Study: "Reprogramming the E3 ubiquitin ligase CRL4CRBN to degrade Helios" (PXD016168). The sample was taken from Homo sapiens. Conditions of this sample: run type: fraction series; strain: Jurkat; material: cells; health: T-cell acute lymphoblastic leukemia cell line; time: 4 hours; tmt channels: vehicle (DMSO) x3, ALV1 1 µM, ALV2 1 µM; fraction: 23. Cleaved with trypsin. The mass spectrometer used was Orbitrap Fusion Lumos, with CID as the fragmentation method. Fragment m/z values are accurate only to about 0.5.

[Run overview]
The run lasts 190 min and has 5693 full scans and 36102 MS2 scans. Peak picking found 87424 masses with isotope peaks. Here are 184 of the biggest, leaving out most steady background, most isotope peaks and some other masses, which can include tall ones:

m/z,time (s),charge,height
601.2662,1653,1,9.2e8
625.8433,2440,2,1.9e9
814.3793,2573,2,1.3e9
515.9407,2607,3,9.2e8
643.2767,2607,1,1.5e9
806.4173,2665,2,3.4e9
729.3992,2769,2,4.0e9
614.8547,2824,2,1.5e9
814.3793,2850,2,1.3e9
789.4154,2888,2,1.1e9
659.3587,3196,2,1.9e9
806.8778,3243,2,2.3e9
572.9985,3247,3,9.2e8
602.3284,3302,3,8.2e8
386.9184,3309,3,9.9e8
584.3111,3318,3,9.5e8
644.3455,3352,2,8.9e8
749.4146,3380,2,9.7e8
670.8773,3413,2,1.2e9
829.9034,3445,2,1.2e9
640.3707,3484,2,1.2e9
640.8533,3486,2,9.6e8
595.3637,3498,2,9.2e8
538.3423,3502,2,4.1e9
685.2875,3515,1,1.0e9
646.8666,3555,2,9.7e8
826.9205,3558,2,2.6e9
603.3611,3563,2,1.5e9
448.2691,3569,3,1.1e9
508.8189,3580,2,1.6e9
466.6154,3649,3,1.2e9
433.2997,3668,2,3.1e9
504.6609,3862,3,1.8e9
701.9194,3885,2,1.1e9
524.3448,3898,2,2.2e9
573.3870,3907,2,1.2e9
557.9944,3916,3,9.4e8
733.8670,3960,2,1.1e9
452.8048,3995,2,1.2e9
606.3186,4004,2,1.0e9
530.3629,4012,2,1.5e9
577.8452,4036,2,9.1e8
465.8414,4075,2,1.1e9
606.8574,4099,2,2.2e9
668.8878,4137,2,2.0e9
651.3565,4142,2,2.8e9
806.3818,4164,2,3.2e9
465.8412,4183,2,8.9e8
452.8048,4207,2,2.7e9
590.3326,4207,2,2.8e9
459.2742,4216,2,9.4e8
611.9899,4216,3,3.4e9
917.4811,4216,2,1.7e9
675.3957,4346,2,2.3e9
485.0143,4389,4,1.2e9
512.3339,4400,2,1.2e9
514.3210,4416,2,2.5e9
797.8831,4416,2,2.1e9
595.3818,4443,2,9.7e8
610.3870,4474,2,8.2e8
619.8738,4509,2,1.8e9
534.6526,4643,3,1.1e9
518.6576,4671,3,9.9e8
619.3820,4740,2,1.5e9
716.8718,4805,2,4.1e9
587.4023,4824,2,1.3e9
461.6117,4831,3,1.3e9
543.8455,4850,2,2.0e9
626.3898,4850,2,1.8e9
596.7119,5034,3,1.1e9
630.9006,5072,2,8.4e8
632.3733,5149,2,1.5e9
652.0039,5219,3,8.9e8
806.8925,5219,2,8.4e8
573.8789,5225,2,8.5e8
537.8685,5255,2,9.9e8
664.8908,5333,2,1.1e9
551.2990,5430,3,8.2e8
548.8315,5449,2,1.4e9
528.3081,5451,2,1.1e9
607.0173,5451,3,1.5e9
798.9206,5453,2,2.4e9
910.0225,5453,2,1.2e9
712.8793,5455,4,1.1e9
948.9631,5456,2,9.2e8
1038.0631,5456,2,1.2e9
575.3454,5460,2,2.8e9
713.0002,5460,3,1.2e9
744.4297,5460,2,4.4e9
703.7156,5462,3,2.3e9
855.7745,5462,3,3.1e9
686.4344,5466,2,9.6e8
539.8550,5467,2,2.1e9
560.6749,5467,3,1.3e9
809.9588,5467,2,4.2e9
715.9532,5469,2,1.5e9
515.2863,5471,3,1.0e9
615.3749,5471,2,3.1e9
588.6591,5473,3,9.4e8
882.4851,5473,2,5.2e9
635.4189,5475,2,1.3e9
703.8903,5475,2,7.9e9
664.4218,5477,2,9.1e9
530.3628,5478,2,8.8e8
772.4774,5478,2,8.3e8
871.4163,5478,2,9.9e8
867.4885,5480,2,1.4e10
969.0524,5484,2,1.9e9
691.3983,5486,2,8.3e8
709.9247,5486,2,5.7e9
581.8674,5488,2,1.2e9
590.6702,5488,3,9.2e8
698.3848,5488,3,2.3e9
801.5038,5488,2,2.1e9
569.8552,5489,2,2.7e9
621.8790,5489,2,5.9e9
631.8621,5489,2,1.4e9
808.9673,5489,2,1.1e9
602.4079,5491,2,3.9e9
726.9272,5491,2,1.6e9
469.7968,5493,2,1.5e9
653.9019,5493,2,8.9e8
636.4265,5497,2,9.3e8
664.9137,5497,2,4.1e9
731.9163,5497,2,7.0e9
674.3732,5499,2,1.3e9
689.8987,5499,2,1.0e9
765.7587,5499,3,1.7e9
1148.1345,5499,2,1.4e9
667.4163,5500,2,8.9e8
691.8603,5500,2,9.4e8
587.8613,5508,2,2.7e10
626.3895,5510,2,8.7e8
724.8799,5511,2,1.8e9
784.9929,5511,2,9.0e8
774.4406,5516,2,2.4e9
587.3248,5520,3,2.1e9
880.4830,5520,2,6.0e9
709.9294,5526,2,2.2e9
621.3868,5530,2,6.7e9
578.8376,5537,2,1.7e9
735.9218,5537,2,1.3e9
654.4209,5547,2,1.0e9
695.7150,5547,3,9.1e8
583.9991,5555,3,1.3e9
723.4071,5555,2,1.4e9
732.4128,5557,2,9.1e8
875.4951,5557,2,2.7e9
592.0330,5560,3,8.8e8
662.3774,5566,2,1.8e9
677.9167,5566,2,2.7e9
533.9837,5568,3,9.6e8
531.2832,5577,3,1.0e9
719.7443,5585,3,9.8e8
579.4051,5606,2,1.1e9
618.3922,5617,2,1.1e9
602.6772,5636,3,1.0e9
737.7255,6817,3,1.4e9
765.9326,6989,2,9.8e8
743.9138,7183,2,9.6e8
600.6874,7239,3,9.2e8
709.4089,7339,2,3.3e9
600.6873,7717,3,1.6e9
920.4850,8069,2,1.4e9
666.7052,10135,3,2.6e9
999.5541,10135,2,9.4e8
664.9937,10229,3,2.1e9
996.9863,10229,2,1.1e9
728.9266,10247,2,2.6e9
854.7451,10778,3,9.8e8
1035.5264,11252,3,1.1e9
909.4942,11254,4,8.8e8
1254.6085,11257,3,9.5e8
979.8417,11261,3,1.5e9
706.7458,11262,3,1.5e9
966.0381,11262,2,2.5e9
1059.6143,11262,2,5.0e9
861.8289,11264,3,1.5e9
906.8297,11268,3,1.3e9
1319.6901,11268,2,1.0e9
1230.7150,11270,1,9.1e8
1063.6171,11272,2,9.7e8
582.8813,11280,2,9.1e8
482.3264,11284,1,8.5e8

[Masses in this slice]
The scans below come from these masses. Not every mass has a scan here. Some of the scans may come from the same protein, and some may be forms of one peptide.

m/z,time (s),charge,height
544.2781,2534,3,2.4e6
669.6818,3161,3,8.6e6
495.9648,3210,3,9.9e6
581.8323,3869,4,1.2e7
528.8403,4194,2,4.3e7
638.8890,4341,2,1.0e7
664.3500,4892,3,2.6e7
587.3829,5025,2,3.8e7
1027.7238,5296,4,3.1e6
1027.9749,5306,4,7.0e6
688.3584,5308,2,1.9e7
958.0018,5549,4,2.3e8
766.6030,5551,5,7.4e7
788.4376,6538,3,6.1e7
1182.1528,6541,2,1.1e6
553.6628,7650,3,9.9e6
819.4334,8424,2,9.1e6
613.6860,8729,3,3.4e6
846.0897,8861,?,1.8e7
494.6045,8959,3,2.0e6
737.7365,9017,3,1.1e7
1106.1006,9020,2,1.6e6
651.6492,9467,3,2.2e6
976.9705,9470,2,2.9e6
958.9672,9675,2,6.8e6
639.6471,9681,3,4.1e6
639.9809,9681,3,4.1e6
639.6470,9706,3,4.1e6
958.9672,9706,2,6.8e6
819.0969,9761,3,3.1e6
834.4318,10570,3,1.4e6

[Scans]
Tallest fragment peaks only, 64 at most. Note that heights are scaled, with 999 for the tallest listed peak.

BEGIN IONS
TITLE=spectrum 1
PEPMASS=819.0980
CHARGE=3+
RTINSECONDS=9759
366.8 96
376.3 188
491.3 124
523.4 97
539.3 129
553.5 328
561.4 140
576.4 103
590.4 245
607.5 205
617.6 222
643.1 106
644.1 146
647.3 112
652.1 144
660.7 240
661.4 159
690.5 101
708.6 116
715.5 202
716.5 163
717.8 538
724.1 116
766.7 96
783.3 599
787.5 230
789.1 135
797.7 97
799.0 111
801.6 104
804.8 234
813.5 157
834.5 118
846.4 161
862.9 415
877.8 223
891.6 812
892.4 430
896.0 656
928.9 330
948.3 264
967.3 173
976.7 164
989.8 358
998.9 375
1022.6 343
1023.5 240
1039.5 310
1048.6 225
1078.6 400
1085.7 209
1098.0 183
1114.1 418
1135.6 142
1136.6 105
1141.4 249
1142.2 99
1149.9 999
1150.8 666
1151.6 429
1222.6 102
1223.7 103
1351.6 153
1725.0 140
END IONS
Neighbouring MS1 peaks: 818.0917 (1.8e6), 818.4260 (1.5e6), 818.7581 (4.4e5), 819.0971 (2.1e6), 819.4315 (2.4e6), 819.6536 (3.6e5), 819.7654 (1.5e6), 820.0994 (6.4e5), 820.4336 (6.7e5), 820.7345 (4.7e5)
Fragment assignments: 561.4 is y5 | 834.5 is y7 | 1022.6 is y9 | 1135.6 is y10 | 1222.6 is y11 | 862.9 is y15^2 | 576.4 is b3 | 366.8 is b4^2 | 976.7 is b6 | 553.5 is b7^2 | 617.6 is b8^2 | 660.7 is b9^2 | 717.8 is b10^2 | 783.3 is b11^2 | 948.3 is b14^2 | 998.9 is b15^2 | 1098.0 is b17^2 | 1141.4 is b18^2 | 715.5 is b4-NH3 | 652.1 is b9-H2O^2 | 708.6 is b10-H2O^2 | 891.6 is y8 or b13^2 | 1023.5 is y9 isotope | 1136.6 is y10 isotope
First choice: (+229.16)-AFQRPFEQSLMGC(+57.02)LTVVSR
Chance of being right: 0.99

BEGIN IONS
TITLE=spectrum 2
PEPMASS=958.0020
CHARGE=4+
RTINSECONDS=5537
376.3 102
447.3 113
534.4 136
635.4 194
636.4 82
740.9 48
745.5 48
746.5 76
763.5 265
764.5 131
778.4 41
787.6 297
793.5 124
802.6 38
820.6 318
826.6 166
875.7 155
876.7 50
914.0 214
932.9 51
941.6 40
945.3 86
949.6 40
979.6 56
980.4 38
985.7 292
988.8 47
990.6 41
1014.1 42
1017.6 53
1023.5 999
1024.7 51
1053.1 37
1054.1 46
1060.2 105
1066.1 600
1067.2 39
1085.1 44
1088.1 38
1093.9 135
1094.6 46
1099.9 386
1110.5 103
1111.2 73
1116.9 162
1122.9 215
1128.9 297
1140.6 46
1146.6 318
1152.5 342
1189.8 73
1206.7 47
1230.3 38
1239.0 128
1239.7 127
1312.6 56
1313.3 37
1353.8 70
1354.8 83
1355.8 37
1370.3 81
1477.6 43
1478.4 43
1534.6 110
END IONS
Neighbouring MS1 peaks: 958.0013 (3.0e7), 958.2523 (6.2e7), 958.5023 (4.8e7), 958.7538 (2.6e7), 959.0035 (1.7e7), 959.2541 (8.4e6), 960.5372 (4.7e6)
Fragment assignments: 376.3 is y1 | 447.3 is y2 | 534.4 is y3 | 635.4 is y4 | 763.5 is y5 | 990.6 is y7 | 1206.7 is y9 | 1353.8 is y10 | 1094.6 is b6 | 802.6 is b9^2 | 988.8 is b13^2 | 1110.5 is b15^2 | 1239.0 is b18^2 | 745.5 is y5-H2O | 746.5 is y5-NH3 | 1054.1 is y18-H2O^2 | 793.5 is b17^3 or b9-H2O^2 | 636.4 is y4 isotope | 764.5 is y5 isotope
First choice: (+229.16)-K(+229.16)GDVVHC(+57.02)WYTGTLQDGTVFDTNIQTSAK(+229.16)
Chance of being right: 0.99

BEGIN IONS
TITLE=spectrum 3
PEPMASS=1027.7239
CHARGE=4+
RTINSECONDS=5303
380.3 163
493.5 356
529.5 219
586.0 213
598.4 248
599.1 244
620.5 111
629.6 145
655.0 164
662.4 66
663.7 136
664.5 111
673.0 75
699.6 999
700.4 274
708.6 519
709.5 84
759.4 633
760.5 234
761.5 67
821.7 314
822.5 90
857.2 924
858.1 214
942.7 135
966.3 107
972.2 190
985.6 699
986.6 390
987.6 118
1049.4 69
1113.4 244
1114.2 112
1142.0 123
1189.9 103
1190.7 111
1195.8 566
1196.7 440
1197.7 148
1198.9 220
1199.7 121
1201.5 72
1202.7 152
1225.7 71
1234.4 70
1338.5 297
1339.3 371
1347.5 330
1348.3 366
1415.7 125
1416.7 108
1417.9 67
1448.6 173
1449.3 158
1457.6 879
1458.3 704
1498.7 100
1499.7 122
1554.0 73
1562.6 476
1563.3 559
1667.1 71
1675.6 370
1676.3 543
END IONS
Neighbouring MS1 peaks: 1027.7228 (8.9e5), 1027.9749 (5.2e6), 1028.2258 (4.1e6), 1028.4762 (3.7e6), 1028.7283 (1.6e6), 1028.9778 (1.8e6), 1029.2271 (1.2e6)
Fragment assignments: 662.4 is y6 | 759.4 is y7 | 380.3 is y7^2 | 985.6 is y9 | 493.5 is y9^2 | 1195.8 is y11 | 598.4 is y11^2 | 942.7 is y18^2 | 1198.9 is y23^2 | 1347.5 is y26^2 | 529.5 is b7^2 | 586.0 is b8^2 | 629.6 is b9^2 | 673.0 is b10^2 | 1415.7 is b11 | 708.6 is b11^2 | 821.7 is b13^2 | 857.2 is b14^2 | 1113.4 is b19^2 | 1457.6 is b26^2 | 1562.6 is b28^2 | 1675.6 is b30^2 | 1667.1 is b30-NH3^2 | 760.5 is y7 isotope | 986.6 is y9 isotope | 1196.7 is y11 isotope | 1416.7 is b11 isotope
First choice: (+229.16)-C(+57.02)HESQGELSSAPEAPGTQEGPTC(+57.02)DGTPLPEPGTSELR
Chance of being right: 0.90

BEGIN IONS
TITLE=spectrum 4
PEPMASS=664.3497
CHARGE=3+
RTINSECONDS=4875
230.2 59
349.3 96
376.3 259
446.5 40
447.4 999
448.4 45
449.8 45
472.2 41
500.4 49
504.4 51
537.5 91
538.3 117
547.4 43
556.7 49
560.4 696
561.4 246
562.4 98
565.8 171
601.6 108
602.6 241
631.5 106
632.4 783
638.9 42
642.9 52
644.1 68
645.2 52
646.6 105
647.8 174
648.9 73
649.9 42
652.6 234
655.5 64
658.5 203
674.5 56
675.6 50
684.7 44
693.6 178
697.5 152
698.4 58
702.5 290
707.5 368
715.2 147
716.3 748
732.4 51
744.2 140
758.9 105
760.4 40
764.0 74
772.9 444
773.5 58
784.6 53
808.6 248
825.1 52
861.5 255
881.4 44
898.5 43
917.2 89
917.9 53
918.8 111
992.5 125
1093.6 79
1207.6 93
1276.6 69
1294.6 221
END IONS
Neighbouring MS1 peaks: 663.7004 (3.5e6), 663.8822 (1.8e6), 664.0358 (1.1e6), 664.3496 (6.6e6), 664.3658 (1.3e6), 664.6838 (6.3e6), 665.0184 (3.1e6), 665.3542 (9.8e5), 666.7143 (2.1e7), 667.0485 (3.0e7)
Fragment assignments: 376.3 is y1 | 447.4 is y2 | 560.4 is y3 | 697.5 is y4 | 349.3 is y4^2 | 784.6 is y5 | 898.5 is y6 | 449.8 is y6^2 | 500.4 is y7^2 | 565.8 is y8^2 | 760.4 is y11^2 | 825.1 is y12^2 | 472.2 is b2 | 732.4 is b4 | 861.5 is b5 | 992.5 is b6 | 1093.6 is b7 | 547.4 is b7^2 | 1207.6 is b8 | 1294.6 is b9 | 647.8 is b9^2 | 716.3 is b10^2 | 772.9 is b11^2 | 808.6 is b12^2 | 538.3 is b7-H2O^2 | 1276.6 is b9-H2O | 638.9 is b9-H2O^2 | 707.5 is b10-H2O^2 | 764.0 is b11-H2O^2 | 658.5 is parent-H2O^3 | 448.4 is y2 isotope | 561.4 is y3 isotope | 698.4 is y4 isotope
First choice: (+229.16)-IEEMEMTNSHLAK(+229.16)
Chance of being right: 0.99

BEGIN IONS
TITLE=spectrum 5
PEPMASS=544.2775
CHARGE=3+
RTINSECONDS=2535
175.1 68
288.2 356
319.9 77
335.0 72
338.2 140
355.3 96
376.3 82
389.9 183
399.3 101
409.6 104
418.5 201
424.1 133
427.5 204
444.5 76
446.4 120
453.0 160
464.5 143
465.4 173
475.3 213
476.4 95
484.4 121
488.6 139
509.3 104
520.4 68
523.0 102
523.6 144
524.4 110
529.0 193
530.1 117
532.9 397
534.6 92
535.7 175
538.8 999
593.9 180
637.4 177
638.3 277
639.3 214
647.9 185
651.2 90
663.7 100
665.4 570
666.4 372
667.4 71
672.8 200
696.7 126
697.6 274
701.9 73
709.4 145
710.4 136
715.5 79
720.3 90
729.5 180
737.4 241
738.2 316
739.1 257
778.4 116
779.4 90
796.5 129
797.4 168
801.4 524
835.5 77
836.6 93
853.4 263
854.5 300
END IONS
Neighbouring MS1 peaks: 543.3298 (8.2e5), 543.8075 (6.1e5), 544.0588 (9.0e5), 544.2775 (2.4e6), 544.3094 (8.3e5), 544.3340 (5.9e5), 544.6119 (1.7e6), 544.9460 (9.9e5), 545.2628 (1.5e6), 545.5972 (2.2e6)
Fragment assignments: 175.1 is y1 | 338.2 is y2 | 475.3 is y3 | 638.3 is y4 | 319.9 is y4^2 | 709.4 is y5 | 796.5 is y6 | 853.4 is y7 | 427.5 is y7^2 | 444.5 is y11^3 | 464.5 is b2 | 665.4 is b4 | 778.4 is b5 | 835.5 is b6 | 446.4 is b2-H2O | 418.5 is b6^2 or y7-H2O^2
First choice: (+229.16)-AYSNLGSAYHYR
Chance of being right: 0.99

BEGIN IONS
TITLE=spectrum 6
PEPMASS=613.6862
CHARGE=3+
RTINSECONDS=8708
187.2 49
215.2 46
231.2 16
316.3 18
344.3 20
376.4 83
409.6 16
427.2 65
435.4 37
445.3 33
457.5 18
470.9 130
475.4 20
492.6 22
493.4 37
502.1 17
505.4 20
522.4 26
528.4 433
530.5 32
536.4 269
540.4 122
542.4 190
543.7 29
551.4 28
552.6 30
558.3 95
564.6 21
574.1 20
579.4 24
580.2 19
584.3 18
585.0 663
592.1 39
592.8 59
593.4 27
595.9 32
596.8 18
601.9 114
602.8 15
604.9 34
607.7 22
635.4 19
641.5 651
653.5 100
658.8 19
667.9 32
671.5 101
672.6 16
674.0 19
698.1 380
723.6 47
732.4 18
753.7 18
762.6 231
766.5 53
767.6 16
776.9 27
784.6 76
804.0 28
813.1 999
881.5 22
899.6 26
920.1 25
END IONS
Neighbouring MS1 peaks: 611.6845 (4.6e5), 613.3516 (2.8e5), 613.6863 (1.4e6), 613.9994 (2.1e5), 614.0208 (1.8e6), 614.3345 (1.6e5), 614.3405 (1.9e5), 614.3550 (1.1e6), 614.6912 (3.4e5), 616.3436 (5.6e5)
Fragment assignments: 376.4 is y1 | 435.4 is y5^2 | 470.9 is y6^2 | 528.4 is y7^2 | 585.0 is y8^2 | 641.5 is y9^2 | 698.1 is y10^2 | 762.6 is y11^2 | 813.1 is y12^2 | 542.4 is y12^3 | 215.2 is b2 | 445.3 is b4 | 558.3 is b5 | 671.5 is b6 | 784.6 is b7 | 899.6 is b8 | 536.4 is y12-H2O^3 | 540.4 is b5-H2O | 653.5 is b6-H2O | 766.5 is b7-H2O | 881.5 is b8-H2O | 187.2 is a2 | 672.6 is b6 isotope | 767.6 is b7-H2O isotope
First choice: TLTELILDAQEHVK(+229.16)
Chance of being right: 0.99

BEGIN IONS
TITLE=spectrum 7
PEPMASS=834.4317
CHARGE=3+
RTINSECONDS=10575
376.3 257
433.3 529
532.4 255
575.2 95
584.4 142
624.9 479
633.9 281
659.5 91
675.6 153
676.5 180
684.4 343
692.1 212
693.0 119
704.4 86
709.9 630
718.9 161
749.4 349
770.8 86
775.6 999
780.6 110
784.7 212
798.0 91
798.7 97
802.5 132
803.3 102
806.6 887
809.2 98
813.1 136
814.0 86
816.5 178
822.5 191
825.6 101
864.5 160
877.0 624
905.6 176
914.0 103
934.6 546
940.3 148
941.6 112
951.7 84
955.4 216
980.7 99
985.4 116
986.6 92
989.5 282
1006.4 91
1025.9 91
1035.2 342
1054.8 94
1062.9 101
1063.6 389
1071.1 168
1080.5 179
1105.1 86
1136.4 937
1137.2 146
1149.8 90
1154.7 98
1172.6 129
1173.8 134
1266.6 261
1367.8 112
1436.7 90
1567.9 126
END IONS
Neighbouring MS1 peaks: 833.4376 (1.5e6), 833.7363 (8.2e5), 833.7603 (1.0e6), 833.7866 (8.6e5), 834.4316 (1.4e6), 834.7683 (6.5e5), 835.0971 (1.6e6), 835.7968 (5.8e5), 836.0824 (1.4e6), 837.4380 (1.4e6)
Fragment assignments: 376.3 is y1 | 433.3 is y2 | 532.4 is y3 | 749.4 is y5 | 806.6 is y6 | 934.6 is y7 | 941.6 is y16^2 | 864.5 is b5 | 1080.5 is b7 | 1266.6 is b9 | 633.9 is b9^2 | 1367.8 is b10 | 684.4 is b10^2 | 1567.9 is b12 | 784.7 is b12^2 | 877.0 is b14^2 | 905.6 is b15^2 | 985.4 is b16^2 | 1035.2 is b17^2 | 624.9 is b9-H2O^2 | 675.6 is b10-H2O^2 | 1436.7 is b11-H2O | 718.9 is b11-H2O^2 | 775.6 is b12-H2O^2 or y13^2 | 1054.8 is b18-H2O^2 or y18-NH3^2
First choice: (+229.16)-FDQMLSESVTSIQGGC(+57.02)VGK(+229.16)
Chance of being right: 0.99

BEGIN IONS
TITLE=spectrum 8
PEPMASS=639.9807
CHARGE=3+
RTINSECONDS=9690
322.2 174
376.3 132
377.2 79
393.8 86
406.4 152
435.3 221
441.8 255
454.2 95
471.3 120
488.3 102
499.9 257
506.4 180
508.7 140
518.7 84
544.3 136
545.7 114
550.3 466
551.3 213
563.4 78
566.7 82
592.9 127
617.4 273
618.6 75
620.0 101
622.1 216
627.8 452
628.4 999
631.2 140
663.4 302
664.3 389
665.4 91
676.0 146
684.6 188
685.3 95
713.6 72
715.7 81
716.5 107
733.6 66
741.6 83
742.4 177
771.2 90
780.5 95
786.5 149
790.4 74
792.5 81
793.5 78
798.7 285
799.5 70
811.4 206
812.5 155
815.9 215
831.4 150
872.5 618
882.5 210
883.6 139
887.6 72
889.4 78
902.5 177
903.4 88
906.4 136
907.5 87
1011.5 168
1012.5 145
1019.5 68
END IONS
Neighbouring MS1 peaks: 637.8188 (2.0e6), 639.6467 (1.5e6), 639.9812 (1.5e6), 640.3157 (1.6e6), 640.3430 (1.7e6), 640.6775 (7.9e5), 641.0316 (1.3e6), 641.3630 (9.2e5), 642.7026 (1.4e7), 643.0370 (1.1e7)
Fragment assignments: 322.2 is y2 | 435.3 is y3 | 550.3 is y4 | 663.4 is y5 | 792.5 is y6 | 627.8 is y10^2 | 664.3 is b4 | 811.4 is b5 | 882.5 is b6 | 1011.5 is b7 | 506.4 is b7^2 | 742.4 is b11^2 | 872.5 is b13^2 | 889.4 is y7-H2O | 1019.5 is y8-NH3 | 685.3 is y11^2 or b10^2 | 551.3 is y4 isotope | 665.4 is b4 isotope | 883.6 is b6 isotope
First choice: (+229.16)-M(+15.99)ATDFAEN(+0.98)ELDLFR
Chance of being right: 0.55
Next best: (+229.16)-M(+15.99)ATDFAENELDLFR at M+1 (0.35)

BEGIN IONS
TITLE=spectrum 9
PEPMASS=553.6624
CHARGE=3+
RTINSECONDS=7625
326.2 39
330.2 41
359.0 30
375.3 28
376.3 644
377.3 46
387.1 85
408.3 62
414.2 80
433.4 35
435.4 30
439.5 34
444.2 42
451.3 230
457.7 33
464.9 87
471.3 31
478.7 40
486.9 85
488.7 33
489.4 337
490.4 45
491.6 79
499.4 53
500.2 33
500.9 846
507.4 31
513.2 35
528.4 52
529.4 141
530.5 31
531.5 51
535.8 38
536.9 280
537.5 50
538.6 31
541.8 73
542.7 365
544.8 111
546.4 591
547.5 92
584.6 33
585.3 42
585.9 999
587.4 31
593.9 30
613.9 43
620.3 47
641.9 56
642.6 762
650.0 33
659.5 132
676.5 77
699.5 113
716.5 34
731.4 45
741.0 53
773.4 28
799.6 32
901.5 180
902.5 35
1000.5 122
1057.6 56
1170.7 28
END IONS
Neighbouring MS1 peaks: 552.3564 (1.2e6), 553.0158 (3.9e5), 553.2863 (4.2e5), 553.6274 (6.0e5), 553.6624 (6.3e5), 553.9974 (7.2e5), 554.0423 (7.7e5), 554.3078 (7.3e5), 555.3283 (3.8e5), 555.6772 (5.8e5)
Fragment assignments: 376.3 is y1 | 489.4 is y2 | 546.4 is y3 | 659.5 is y4 | 536.9 is y8^2 | 587.4 is b3 | 773.4 is b5 | 387.1 is b5^2 | 901.5 is b6 | 451.3 is b6^2 | 1000.5 is b7 | 500.9 is b7^2 | 1170.7 is b9 | 585.9 is b9^2 | 642.6 is b10^2 | 529.4 is y3-NH3 | 377.3 is y1 isotope | 490.4 is y2 isotope | 530.5 is y3-NH3 isotope | 547.5 is y3 isotope | 902.5 is b6 isotope
First choice: (+229.16)-DELGEQVLGLK(+229.16)
Chance of being right: 0.99

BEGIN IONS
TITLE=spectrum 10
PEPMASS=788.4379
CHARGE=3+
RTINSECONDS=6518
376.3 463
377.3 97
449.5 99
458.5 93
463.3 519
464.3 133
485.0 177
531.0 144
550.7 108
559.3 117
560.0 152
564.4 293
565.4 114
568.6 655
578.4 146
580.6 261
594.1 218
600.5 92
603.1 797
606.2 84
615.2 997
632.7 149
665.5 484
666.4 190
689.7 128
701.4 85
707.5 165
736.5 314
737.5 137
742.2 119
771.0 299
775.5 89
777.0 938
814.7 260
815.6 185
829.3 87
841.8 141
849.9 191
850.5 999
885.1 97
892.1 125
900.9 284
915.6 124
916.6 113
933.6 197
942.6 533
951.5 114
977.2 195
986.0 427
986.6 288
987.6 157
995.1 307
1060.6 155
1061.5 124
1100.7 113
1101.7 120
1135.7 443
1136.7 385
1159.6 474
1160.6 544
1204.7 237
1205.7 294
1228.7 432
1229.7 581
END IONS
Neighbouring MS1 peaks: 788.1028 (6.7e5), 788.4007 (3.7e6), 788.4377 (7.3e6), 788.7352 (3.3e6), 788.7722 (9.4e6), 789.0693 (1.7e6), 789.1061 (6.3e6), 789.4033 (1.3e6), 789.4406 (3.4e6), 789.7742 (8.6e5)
Fragment assignments: 376.3 is y1 | 463.3 is y2 | 564.4 is y3 | 665.5 is y4 | 736.5 is y5 | 1135.7 is y9 | 568.6 is y9^2 | 632.7 is y10^2 | 689.7 is y11^2 | 775.5 is y13^2 | 600.5 is b3 | 701.4 is b4 | 915.6 is b6 | 986.6 is b7 | 1100.7 is b8 | 1228.7 is b9 | 615.2 is b9^2 | 849.9 is b14^2 | 933.6 is y7-H2O | 814.7 is b13^2 or b5 | 377.3 is y1 isotope | 464.3 is y2 isotope | 565.4 is y3 isotope | 666.4 is y4 isotope | 737.5 is y5 isotope | 987.6 is b7 isotope | 1136.7 is y9 isotope
First choice: (+229.16)-LAWTLTANQPSSQATTSK(+229.16)
Chance of being right: 0.99

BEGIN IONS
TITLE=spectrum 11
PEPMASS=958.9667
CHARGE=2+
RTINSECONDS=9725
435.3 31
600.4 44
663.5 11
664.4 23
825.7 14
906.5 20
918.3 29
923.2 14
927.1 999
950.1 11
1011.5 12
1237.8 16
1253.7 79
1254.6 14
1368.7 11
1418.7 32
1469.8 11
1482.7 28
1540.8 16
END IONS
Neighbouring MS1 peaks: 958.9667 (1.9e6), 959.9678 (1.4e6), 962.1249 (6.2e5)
Fragment assignments: 435.3 is y3 | 663.5 is y5 | 906.5 is y7 | 1253.7 is y10 | 1469.8 is y12 | 1540.8 is y13 | 664.4 is b4 | 1011.5 is b7 | 1254.6 is b9 | 1482.7 is b11
First choice: (+229.16)-M(+15.99)ATDFAENELDLFR
Chance of being right: 0.90

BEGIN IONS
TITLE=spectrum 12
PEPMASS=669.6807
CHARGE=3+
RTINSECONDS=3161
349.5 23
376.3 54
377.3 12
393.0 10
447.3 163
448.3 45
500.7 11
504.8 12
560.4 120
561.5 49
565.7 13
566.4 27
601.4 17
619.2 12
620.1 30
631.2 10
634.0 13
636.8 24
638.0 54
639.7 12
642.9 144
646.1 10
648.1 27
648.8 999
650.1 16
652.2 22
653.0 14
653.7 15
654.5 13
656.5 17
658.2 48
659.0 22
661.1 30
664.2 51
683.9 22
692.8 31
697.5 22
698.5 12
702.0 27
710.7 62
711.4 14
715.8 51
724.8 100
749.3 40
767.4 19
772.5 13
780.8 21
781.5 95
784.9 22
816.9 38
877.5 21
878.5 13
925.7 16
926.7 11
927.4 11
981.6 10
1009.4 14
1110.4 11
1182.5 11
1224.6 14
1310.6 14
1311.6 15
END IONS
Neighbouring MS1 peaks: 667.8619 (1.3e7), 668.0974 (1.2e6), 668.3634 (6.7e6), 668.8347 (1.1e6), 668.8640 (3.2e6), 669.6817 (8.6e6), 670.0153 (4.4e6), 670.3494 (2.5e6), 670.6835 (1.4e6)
Compared with scan 4, the neutral mass is about 15.99 Da heavier. Recurring here: that scan's y1, y2, y3, y4 and y4^2. Moved by the same mass, divided by the ion's charge: that scan's b5 to 877.5, b10^2 to 724.8, b11^2 to 780.8.
Fragment assignments: 376.3 is y1 | 447.3 is y2 | 560.4 is y3 | 697.5 is y4 | 349.5 is y4^2 | 877.5 is b5 | 724.8 is b10^2 | 780.8 is b11^2 | 377.3 is y1 isotope | 448.3 is y2 isotope | 561.5 is y3 isotope | 698.5 is y4 isotope | 878.5 is b5 isotope
First choice: (+229.16)-IEEM(+15.99)EMTNSHLAK(+229.16)
Chance of being right: 0.90
Next best: (+229.16)-IEEMEM(+15.99)TNSHLAK(+229.16) (0.05)

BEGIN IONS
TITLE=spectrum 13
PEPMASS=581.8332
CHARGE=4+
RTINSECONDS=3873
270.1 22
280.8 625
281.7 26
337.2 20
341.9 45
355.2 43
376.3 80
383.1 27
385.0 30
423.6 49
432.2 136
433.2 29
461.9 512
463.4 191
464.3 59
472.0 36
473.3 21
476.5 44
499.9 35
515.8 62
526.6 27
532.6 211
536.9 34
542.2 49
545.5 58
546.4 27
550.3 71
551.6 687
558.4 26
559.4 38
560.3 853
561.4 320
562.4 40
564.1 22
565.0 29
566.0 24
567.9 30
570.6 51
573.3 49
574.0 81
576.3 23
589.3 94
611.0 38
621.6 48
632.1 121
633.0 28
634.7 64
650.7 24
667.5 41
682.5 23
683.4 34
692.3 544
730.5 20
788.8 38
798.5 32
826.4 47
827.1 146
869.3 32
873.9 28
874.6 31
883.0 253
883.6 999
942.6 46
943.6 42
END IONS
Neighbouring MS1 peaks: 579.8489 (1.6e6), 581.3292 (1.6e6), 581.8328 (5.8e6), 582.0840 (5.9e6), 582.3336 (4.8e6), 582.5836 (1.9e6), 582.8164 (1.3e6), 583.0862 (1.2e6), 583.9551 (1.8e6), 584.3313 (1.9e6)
Fragment assignments: 376.3 is y1 | 463.4 is y2 | 560.3 is y3 | 280.8 is y3^2 | 730.5 is y5 | 942.6 is y7 | 632.1 is y13^3 | 432.2 is b2 | 692.3 is b8^2 | 461.9 is b8^3 | 532.6 is b10^3 | 551.6 is b11^3 | 883.0 is b12^2 | 589.3 is b12^3 | 433.2 is b2 isotope | 464.3 is y2 isotope | 561.4 is y3 isotope
First choice: (+229.16)-SDLHIK(+229.16)DDPDGIPSK(+229.16)
Chance of being right: 0.99

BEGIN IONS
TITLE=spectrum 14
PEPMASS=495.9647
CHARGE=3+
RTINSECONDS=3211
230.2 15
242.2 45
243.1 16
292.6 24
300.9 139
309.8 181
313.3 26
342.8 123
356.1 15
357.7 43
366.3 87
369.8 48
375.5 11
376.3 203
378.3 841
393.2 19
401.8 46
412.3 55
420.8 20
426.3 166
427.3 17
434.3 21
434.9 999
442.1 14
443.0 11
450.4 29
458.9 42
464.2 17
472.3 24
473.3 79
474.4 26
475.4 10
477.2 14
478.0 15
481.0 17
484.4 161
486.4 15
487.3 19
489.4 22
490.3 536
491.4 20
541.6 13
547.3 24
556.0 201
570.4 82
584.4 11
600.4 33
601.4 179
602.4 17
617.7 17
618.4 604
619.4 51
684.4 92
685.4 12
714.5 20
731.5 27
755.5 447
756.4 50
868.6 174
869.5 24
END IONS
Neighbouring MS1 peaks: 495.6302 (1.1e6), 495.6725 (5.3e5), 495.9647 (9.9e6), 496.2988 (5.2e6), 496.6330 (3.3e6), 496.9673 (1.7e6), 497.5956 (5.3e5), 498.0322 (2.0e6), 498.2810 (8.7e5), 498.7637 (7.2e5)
Fragment assignments: 376.3 is y1 | 490.3 is y2 | 618.4 is y3 | 309.8 is y3^2 | 731.5 is y4 | 366.3 is y4^2 | 401.8 is y5^2 | 458.9 is y6^2 | 570.4 is b4 | 684.4 is b5 | 342.8 is b5^2 | 755.5 is b6 | 378.3 is b6^2 | 868.6 is b7 | 434.9 is b7^2 | 556.0 is b9^2 | 472.3 is y2-H2O | 473.3 is y2-NH3 | 601.4 is y3-NH3 | 714.5 is y4-NH3 | 474.4 is y2-NH3 isotope | 491.4 is y2 isotope | 602.4 is y3-NH3 isotope | 619.4 is y3 isotope | 685.4 is b5 isotope | 756.4 is b6 isotope | 869.5 is b7 isotope
First choice: (+229.16)-GSPVNALQNK(+229.16)
Chance of being right: 0.99

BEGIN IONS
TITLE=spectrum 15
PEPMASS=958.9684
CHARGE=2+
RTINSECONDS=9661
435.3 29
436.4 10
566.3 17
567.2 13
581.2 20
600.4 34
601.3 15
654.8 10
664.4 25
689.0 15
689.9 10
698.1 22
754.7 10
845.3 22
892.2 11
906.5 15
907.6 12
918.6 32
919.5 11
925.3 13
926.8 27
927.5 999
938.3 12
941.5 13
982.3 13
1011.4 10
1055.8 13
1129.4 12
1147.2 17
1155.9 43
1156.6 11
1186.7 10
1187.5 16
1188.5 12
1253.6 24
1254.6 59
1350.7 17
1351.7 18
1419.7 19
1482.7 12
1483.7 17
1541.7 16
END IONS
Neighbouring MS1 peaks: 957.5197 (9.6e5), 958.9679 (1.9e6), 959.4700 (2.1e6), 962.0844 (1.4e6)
Same precursor as scan 11. Recurring here: that scan's b4, b9, b11, y3 and y10.
Fragment assignments: 435.3 is y3 | 1253.6 is y10 | 664.4 is b4 | 1254.6 is b9 | 1482.7 is b11 | 436.4 is y3 isotope
First choice: (+229.16)-M(+15.99)ATDFAENELDLFR
Chance of being right: 0.90

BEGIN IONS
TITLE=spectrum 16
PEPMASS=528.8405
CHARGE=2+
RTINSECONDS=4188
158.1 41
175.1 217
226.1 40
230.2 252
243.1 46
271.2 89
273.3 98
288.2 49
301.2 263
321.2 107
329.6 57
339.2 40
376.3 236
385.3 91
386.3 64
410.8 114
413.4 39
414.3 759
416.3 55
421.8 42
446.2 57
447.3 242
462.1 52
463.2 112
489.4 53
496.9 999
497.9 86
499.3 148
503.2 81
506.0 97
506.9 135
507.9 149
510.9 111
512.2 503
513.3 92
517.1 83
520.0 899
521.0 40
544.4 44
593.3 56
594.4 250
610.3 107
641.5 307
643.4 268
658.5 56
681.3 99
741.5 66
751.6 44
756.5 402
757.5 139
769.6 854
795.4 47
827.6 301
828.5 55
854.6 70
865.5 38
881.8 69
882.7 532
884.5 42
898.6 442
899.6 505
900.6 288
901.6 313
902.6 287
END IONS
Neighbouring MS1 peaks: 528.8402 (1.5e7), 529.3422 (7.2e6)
Fragment assignments: 175.1 is y1 | 288.2 is y2 | 416.3 is y3 | 643.4 is y5 | 756.5 is y6 | 301.2 is b1 | 414.3 is b2 | 641.5 is b4 | 769.6 is b5 | 882.7 is b6 | 158.1 is y1-NH3 | 271.2 is y2-NH3 | 751.6 is b5-H2O | 865.5 is b6-NH3 | 273.3 is a1 | 499.3 is a3 | 741.5 is a5 | 854.6 is a6 | 520.0 is parent-H2O^2 | 757.5 is y6 isotope
First choice: (+229.16)-ALLNQLR
Chance of being right: 0.95

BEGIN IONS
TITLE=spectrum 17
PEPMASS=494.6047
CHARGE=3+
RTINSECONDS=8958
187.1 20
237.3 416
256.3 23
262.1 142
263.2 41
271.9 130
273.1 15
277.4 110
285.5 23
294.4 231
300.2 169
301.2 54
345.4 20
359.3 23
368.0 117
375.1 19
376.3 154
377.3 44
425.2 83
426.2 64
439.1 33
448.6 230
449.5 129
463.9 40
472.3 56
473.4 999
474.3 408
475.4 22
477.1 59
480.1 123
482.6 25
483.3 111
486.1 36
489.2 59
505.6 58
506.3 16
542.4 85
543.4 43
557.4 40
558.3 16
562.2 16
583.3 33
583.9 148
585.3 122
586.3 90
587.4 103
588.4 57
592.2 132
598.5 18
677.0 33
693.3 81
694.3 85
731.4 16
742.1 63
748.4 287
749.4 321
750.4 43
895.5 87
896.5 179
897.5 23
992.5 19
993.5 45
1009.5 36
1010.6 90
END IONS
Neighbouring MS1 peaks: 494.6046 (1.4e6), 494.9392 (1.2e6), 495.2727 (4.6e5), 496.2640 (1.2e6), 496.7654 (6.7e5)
Fragment assignments: 376.3 is y1 | 896.5 is y5 | 448.6 is y5^2 | 1009.5 is y6 | 505.6 is y6^2 | 473.4 is b2 | 237.3 is b2^2 | 749.4 is b4 | 992.5 is b6 | 472.3 is y2-H2O | 587.4 is y3-NH3 | 377.3 is y1 isotope | 474.3 is b2 isotope | 750.4 is b4 isotope | 897.5 is y5 isotope
First choice: (+229.16)-ENIYENNK(+229.16)
Chance of being right: 0.95

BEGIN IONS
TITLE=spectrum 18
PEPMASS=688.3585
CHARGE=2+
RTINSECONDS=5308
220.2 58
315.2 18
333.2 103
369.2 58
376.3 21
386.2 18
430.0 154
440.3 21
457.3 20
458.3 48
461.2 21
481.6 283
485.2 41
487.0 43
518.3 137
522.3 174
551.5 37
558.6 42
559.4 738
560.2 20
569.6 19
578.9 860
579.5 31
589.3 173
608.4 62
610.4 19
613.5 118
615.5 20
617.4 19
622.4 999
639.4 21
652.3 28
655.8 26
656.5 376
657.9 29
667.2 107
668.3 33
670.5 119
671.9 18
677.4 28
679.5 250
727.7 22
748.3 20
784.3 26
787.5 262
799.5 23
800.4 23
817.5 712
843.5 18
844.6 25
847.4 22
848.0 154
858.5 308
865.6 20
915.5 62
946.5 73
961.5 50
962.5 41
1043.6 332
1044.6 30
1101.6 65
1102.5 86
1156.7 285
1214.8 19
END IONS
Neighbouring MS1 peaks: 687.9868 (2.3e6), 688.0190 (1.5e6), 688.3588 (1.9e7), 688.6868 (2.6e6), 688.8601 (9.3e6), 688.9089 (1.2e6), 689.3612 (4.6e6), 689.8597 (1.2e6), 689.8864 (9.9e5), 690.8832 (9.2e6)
Fragment assignments: 220.2 is y2 | 333.2 is y3 | 461.2 is y4 | 518.3 is y5 | 589.3 is y6 | 817.5 is y8 | 946.5 is y9 | 559.4 is b3 | 656.5 is b4 | 787.5 is b5 | 858.5 is b6 | 915.5 is b7 | 1043.6 is b8 | 1156.7 is b9 | 315.2 is y3-H2O | 799.5 is y8-H2O | 639.4 is b4-NH3 | 679.5 is parent-H2O^2 | 560.2 is b3 isotope | 1044.6 is b8 isotope
First choice: (+229.16)-SLEPMAGQLSN
Chance of being right: 0.99

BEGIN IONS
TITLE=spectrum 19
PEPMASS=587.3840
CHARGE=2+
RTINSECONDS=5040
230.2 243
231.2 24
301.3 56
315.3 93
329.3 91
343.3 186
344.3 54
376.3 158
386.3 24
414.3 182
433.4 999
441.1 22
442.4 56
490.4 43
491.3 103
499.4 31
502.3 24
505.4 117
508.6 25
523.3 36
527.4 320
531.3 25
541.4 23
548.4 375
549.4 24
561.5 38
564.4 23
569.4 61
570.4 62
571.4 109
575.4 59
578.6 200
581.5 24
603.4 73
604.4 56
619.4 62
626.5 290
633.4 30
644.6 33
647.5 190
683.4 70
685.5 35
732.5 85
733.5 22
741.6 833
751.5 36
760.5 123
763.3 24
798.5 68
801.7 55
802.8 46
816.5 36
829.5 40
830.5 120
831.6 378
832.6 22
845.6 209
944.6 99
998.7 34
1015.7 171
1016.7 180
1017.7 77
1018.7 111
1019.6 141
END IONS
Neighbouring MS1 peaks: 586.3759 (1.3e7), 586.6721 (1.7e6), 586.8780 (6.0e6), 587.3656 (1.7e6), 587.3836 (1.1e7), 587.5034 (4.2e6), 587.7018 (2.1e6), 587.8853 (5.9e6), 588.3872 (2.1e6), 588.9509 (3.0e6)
Fragment assignments: 376.3 is y1 | 433.4 is y2 | 548.4 is y3 | 647.5 is y4 | 760.5 is y5 | 831.6 is y6 | 343.3 is b1 | 414.3 is b2 | 527.4 is b3 | 626.5 is b4 | 741.6 is b5 | 798.5 is b6 | 531.3 is y3-NH3 | 315.3 is a1 | 386.3 is a2 | 499.4 is a3 | 578.6 is parent-H2O^2 | 549.4 is y3 isotope | 832.6 is y6 isotope
First choice: (+229.16)-LALVN(+0.98)GK(+229.16)
Chance of being right: 0.99

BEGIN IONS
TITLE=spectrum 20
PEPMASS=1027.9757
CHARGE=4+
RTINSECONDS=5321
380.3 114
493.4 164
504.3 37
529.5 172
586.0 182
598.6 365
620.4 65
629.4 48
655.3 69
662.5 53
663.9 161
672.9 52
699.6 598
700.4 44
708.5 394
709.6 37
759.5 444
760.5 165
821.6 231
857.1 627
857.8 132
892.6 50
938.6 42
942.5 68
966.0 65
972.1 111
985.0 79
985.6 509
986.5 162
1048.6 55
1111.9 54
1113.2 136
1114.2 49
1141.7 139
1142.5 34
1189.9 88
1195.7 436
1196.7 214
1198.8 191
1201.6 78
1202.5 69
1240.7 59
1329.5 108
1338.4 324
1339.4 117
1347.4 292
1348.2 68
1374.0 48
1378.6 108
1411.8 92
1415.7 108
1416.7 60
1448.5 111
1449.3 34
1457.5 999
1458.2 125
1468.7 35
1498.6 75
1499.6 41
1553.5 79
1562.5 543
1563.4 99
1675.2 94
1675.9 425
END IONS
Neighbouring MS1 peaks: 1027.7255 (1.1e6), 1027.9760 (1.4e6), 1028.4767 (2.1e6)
Fragment assignments: 504.3 is y4 | 662.5 is y6 | 759.5 is y7 | 380.3 is y7^2 | 985.6 is y9 | 493.4 is y9^2 | 1195.7 is y11 | 598.6 is y11^2 | 1468.7 is y14 | 942.5 is y18^2 | 1198.8 is y23^2 | 1347.4 is y26^2 | 529.5 is b7^2 | 586.0 is b8^2 | 629.4 is b9^2 | 672.9 is b10^2 | 1415.7 is b11 | 708.5 is b11^2 | 821.6 is b13^2 | 857.1 is b14^2 | 1048.6 is b18^2 | 1113.2 is b19^2 | 1141.7 is b20^2 | 1457.5 is b26^2 | 1562.5 is b28^2 | 1675.2 is b30^2 | 1189.9 is y23-H2O^2 or b21^2 | 1448.5 is b26-H2O^2 or b26-NH3^2 | 760.5 is y7 isotope | 986.5 is y9 isotope | 1196.7 is y11 isotope | 1416.7 is b11 isotope
First choice: (+229.16)-C(+57.02)HESQGELSSAPEAPGTQEGPTC(+57.02)DGTPLPEPGTSELR at M+1
Chance of being right: 0.99

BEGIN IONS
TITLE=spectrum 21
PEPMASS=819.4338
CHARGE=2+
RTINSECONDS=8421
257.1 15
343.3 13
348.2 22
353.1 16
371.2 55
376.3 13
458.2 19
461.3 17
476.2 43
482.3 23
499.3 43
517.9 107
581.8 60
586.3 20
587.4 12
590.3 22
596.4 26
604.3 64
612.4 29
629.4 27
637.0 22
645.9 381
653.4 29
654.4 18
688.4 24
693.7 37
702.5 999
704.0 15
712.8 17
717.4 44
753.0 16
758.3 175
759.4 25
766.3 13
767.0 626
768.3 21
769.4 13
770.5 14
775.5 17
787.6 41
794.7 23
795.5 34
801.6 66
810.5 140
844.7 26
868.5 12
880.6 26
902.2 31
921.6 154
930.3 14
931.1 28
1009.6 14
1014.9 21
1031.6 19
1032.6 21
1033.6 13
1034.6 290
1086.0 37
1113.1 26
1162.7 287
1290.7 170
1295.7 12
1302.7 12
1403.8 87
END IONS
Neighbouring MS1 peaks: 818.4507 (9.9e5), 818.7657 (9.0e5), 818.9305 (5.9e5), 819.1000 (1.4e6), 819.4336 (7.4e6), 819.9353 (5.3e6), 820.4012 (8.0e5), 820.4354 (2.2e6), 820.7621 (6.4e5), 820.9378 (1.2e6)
Fragment assignments: 348.2 is y3 | 476.2 is y4 | 604.3 is y5 | 717.4 is y6 | 880.6 is y7 | 343.3 is b1 | 629.4 is b4 | 758.3 is b5 | 921.6 is b6 | 1034.6 is b7 | 1162.7 is b8 | 1290.7 is b9 | 1403.8 is b10 | 612.4 is b4-NH3 | 810.5 is parent-H2O^2 | 759.4 is b5 isotope
First choice: (+229.16)-LGTQEYLQQLES
Chance of being right: 0.99

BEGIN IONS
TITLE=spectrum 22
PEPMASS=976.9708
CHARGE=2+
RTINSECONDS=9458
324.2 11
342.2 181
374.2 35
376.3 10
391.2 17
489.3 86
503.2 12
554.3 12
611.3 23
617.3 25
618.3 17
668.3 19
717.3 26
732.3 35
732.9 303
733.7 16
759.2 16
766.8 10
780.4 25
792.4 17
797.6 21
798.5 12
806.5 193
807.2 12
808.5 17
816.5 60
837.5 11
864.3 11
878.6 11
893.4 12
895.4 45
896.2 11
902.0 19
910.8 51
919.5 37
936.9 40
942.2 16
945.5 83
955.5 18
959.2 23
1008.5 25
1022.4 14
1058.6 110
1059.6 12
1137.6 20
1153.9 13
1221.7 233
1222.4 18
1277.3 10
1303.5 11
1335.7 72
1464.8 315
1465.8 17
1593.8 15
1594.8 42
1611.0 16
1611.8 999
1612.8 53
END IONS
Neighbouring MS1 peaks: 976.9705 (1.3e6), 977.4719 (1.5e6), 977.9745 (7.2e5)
Fragment assignments: 342.2 is y3 | 489.3 is y4 | 732.3 is y6 | 895.4 is y7 | 1008.5 is y8 | 1137.6 is y9 | 717.3 is b4 | 816.5 is b5 | 945.5 is b6 | 1058.6 is b7 | 1221.7 is b8 | 1335.7 is b9 | 1464.8 is b10 | 1611.8 is b11 | 1594.8 is b11-NH3 | 1059.6 is b7 isotope | 1465.8 is b10 isotope | 1612.8 is b11 isotope
First choice: (+229.16)-QETEVELYNEFPEP
Chance of being right: 0.99

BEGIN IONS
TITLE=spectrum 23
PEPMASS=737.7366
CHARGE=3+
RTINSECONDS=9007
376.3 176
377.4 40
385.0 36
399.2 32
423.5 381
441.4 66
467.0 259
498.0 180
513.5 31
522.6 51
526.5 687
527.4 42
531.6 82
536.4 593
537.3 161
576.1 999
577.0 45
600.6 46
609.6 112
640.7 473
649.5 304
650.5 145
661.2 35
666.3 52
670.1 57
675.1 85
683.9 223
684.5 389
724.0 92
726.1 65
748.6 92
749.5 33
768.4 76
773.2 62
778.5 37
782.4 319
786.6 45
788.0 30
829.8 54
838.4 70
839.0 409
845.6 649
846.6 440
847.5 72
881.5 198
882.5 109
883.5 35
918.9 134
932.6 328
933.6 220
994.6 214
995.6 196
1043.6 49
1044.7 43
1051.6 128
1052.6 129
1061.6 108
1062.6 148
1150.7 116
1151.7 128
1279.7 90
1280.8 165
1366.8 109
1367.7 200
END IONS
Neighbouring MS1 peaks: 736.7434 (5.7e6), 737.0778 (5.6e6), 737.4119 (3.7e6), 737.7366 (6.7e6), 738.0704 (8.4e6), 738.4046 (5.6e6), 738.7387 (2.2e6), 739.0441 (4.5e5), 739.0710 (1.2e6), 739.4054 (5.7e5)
Fragment assignments: 376.3 is y1 | 536.4 is y2 | 649.5 is y3 | 748.6 is y4 | 845.6 is y5 | 423.5 is y5^2 | 932.6 is y6 | 467.0 is y6^2 | 1061.6 is y7 | 531.6 is y7^2 | 609.6 is y9^2 | 768.4 is b4 | 881.5 is b5 | 994.6 is b6 | 498.0 is b6^2 | 1051.6 is b7 | 526.5 is b7^2 | 1150.7 is b8 | 576.1 is b8^2 | 1279.7 is b9 | 640.7 is b9^2 | 1366.8 is b10 | 683.9 is b10^2 | 782.4 is b12^2 | 918.9 is b14^2 | 1043.6 is y7-H2O | 600.6 is y9-H2O^2 | 675.1 is b10-H2O^2 | 377.4 is y1 isotope | 537.3 is y2 isotope | 650.5 is y3 isotope | 749.5 is y4 isotope | 846.6 is y5 isotope | 882.5 is b5 isotope | 933.6 is y6 isotope
First choice: (+229.16)-SC(+57.02)QYILGVESPVIC(+57.02)K(+229.16)
Chance of being right: 0.99

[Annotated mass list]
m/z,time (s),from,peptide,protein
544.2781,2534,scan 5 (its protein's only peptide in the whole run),(+229.16)-AYSNLGSAYHYR,TTC28 (rests on one peptide)
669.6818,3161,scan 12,(+229.16)-IEEM(+15.99)EMTNSHLAK(+229.16) (site uncertain),LRRFIP2
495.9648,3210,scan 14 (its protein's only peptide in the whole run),(+229.16)-GSPVNALQNK(+229.16),THOC2 (rests on one peptide)
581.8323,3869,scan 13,(+229.16)-SDLHIK(+229.16)DDPDGIPSK(+229.16),ZMIZ1
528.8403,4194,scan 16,(+229.16)-ALLNQLR,TUBGCP3
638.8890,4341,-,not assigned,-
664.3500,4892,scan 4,(+229.16)-IEEMEMTNSHLAK(+229.16),LRRFIP2
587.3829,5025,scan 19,(+229.16)-LALVN(+0.98)GK(+229.16),EDC4
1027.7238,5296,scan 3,(+229.16)-C(+57.02)HESQGELSSAPEAPGTQEGPTC(+57.02)DGTPLPEPGTSELR,RNF40
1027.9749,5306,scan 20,(+229.16)-C(+57.02)HESQGELSSAPEAPGTQEGPTC(+57.02)DGTPLPEPGTSELR at M+1,RNF40
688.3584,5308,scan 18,(+229.16)-SLEPMAGQLSN,EDC4
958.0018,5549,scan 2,(+229.16)-K(+229.16)GDVVHC(+57.02)WYTGTLQDGTVFDTNIQTSAK(+229.16),FKBP3
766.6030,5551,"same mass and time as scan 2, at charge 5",(+229.16)-K(+229.16)GDVVHC(+57.02)WYTGTLQDGTVFDTNIQTSAK(+229.16),FKBP3
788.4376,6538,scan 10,(+229.16)-LAWTLTANQPSSQATTSK(+229.16),TUBGCP3
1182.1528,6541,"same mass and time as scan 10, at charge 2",(+229.16)-LAWTLTANQPSSQATTSK(+229.16),TUBGCP3
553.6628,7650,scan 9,(+229.16)-DELGEQVLGLK(+229.16),RNF40
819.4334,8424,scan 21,(+229.16)-LGTQEYLQQLES,EDC4
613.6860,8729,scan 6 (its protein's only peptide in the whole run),TLTELILDAQEHVK(+229.16),UBTF (rests on one peptide)
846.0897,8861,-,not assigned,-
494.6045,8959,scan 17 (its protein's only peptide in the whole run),(+229.16)-ENIYENNK(+229.16),MICALL2 (rests on one peptide)
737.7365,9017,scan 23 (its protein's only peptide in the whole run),(+229.16)-SC(+57.02)QYILGVESPVIC(+57.02)K(+229.16),ERLEC1 (rests on one peptide)
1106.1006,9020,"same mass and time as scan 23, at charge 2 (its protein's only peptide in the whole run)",(+229.16)-SC(+57.02)QYILGVESPVIC(+57.02)K(+229.16),ERLEC1 (rests on one peptide)
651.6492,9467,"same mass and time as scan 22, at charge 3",(+229.16)-QETEVELYNEFPEP,RAB7A
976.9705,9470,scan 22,(+229.16)-QETEVELYNEFPEP,RAB7A
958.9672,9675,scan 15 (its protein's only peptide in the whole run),(+229.16)-M(+15.99)ATDFAENELDLFR,NSMCE1 (rests on one peptide)
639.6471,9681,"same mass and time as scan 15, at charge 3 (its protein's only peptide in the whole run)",(+229.16)-M(+15.99)ATDFAENELDLFR,NSMCE1 (rests on one peptide)
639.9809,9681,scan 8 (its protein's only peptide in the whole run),(+229.16)-M(+15.99)ATDFAEN(+0.98)ELDLFR (uncertain),NSMCE1 (rests on one peptide)
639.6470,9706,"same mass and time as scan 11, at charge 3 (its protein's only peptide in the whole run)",(+229.16)-M(+15.99)ATDFAENELDLFR,NSMCE1 (rests on one peptide)
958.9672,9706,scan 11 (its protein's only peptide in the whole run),(+229.16)-M(+15.99)ATDFAENELDLFR,NSMCE1 (rests on one peptide)
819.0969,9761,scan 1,(+229.16)-AFQRPFEQSLMGC(+57.02)LTVVSR,ZMIZ1
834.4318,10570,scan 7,(+229.16)-FDQMLSESVTSIQGGC(+57.02)VGK(+229.16),BBS7

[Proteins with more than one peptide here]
- Scans 1 and 13: 2 peptides of Zinc finger MIZ domain-containing protein 1 (ZMIZ1, Q9ULJ6). These scans cover residues 44-62 and 829-843 of its 1067 residues.
- Scans 3, 9 and 20: 2 peptides of E3 ubiquitin-protein ligase BRE1B (RNF40, O75150). These scans cover residues 111-147 and 808-818 of its 1001 residues.
- Scans 10 and 16: 2 peptides of Gamma-tubulin complex component 3 (TUBGCP3, Q96CW5). These scans cover residues 203-220 and 770-776 of its 907 residues.
- Scans 18, 19 and 21: 3 peptides of Enhancer of mRNA-decapping protein 4 (EDC4, Q6P2E9). These scans cover residues 206-212, 1058-1068 and 1143-1154 of its 1401 residues.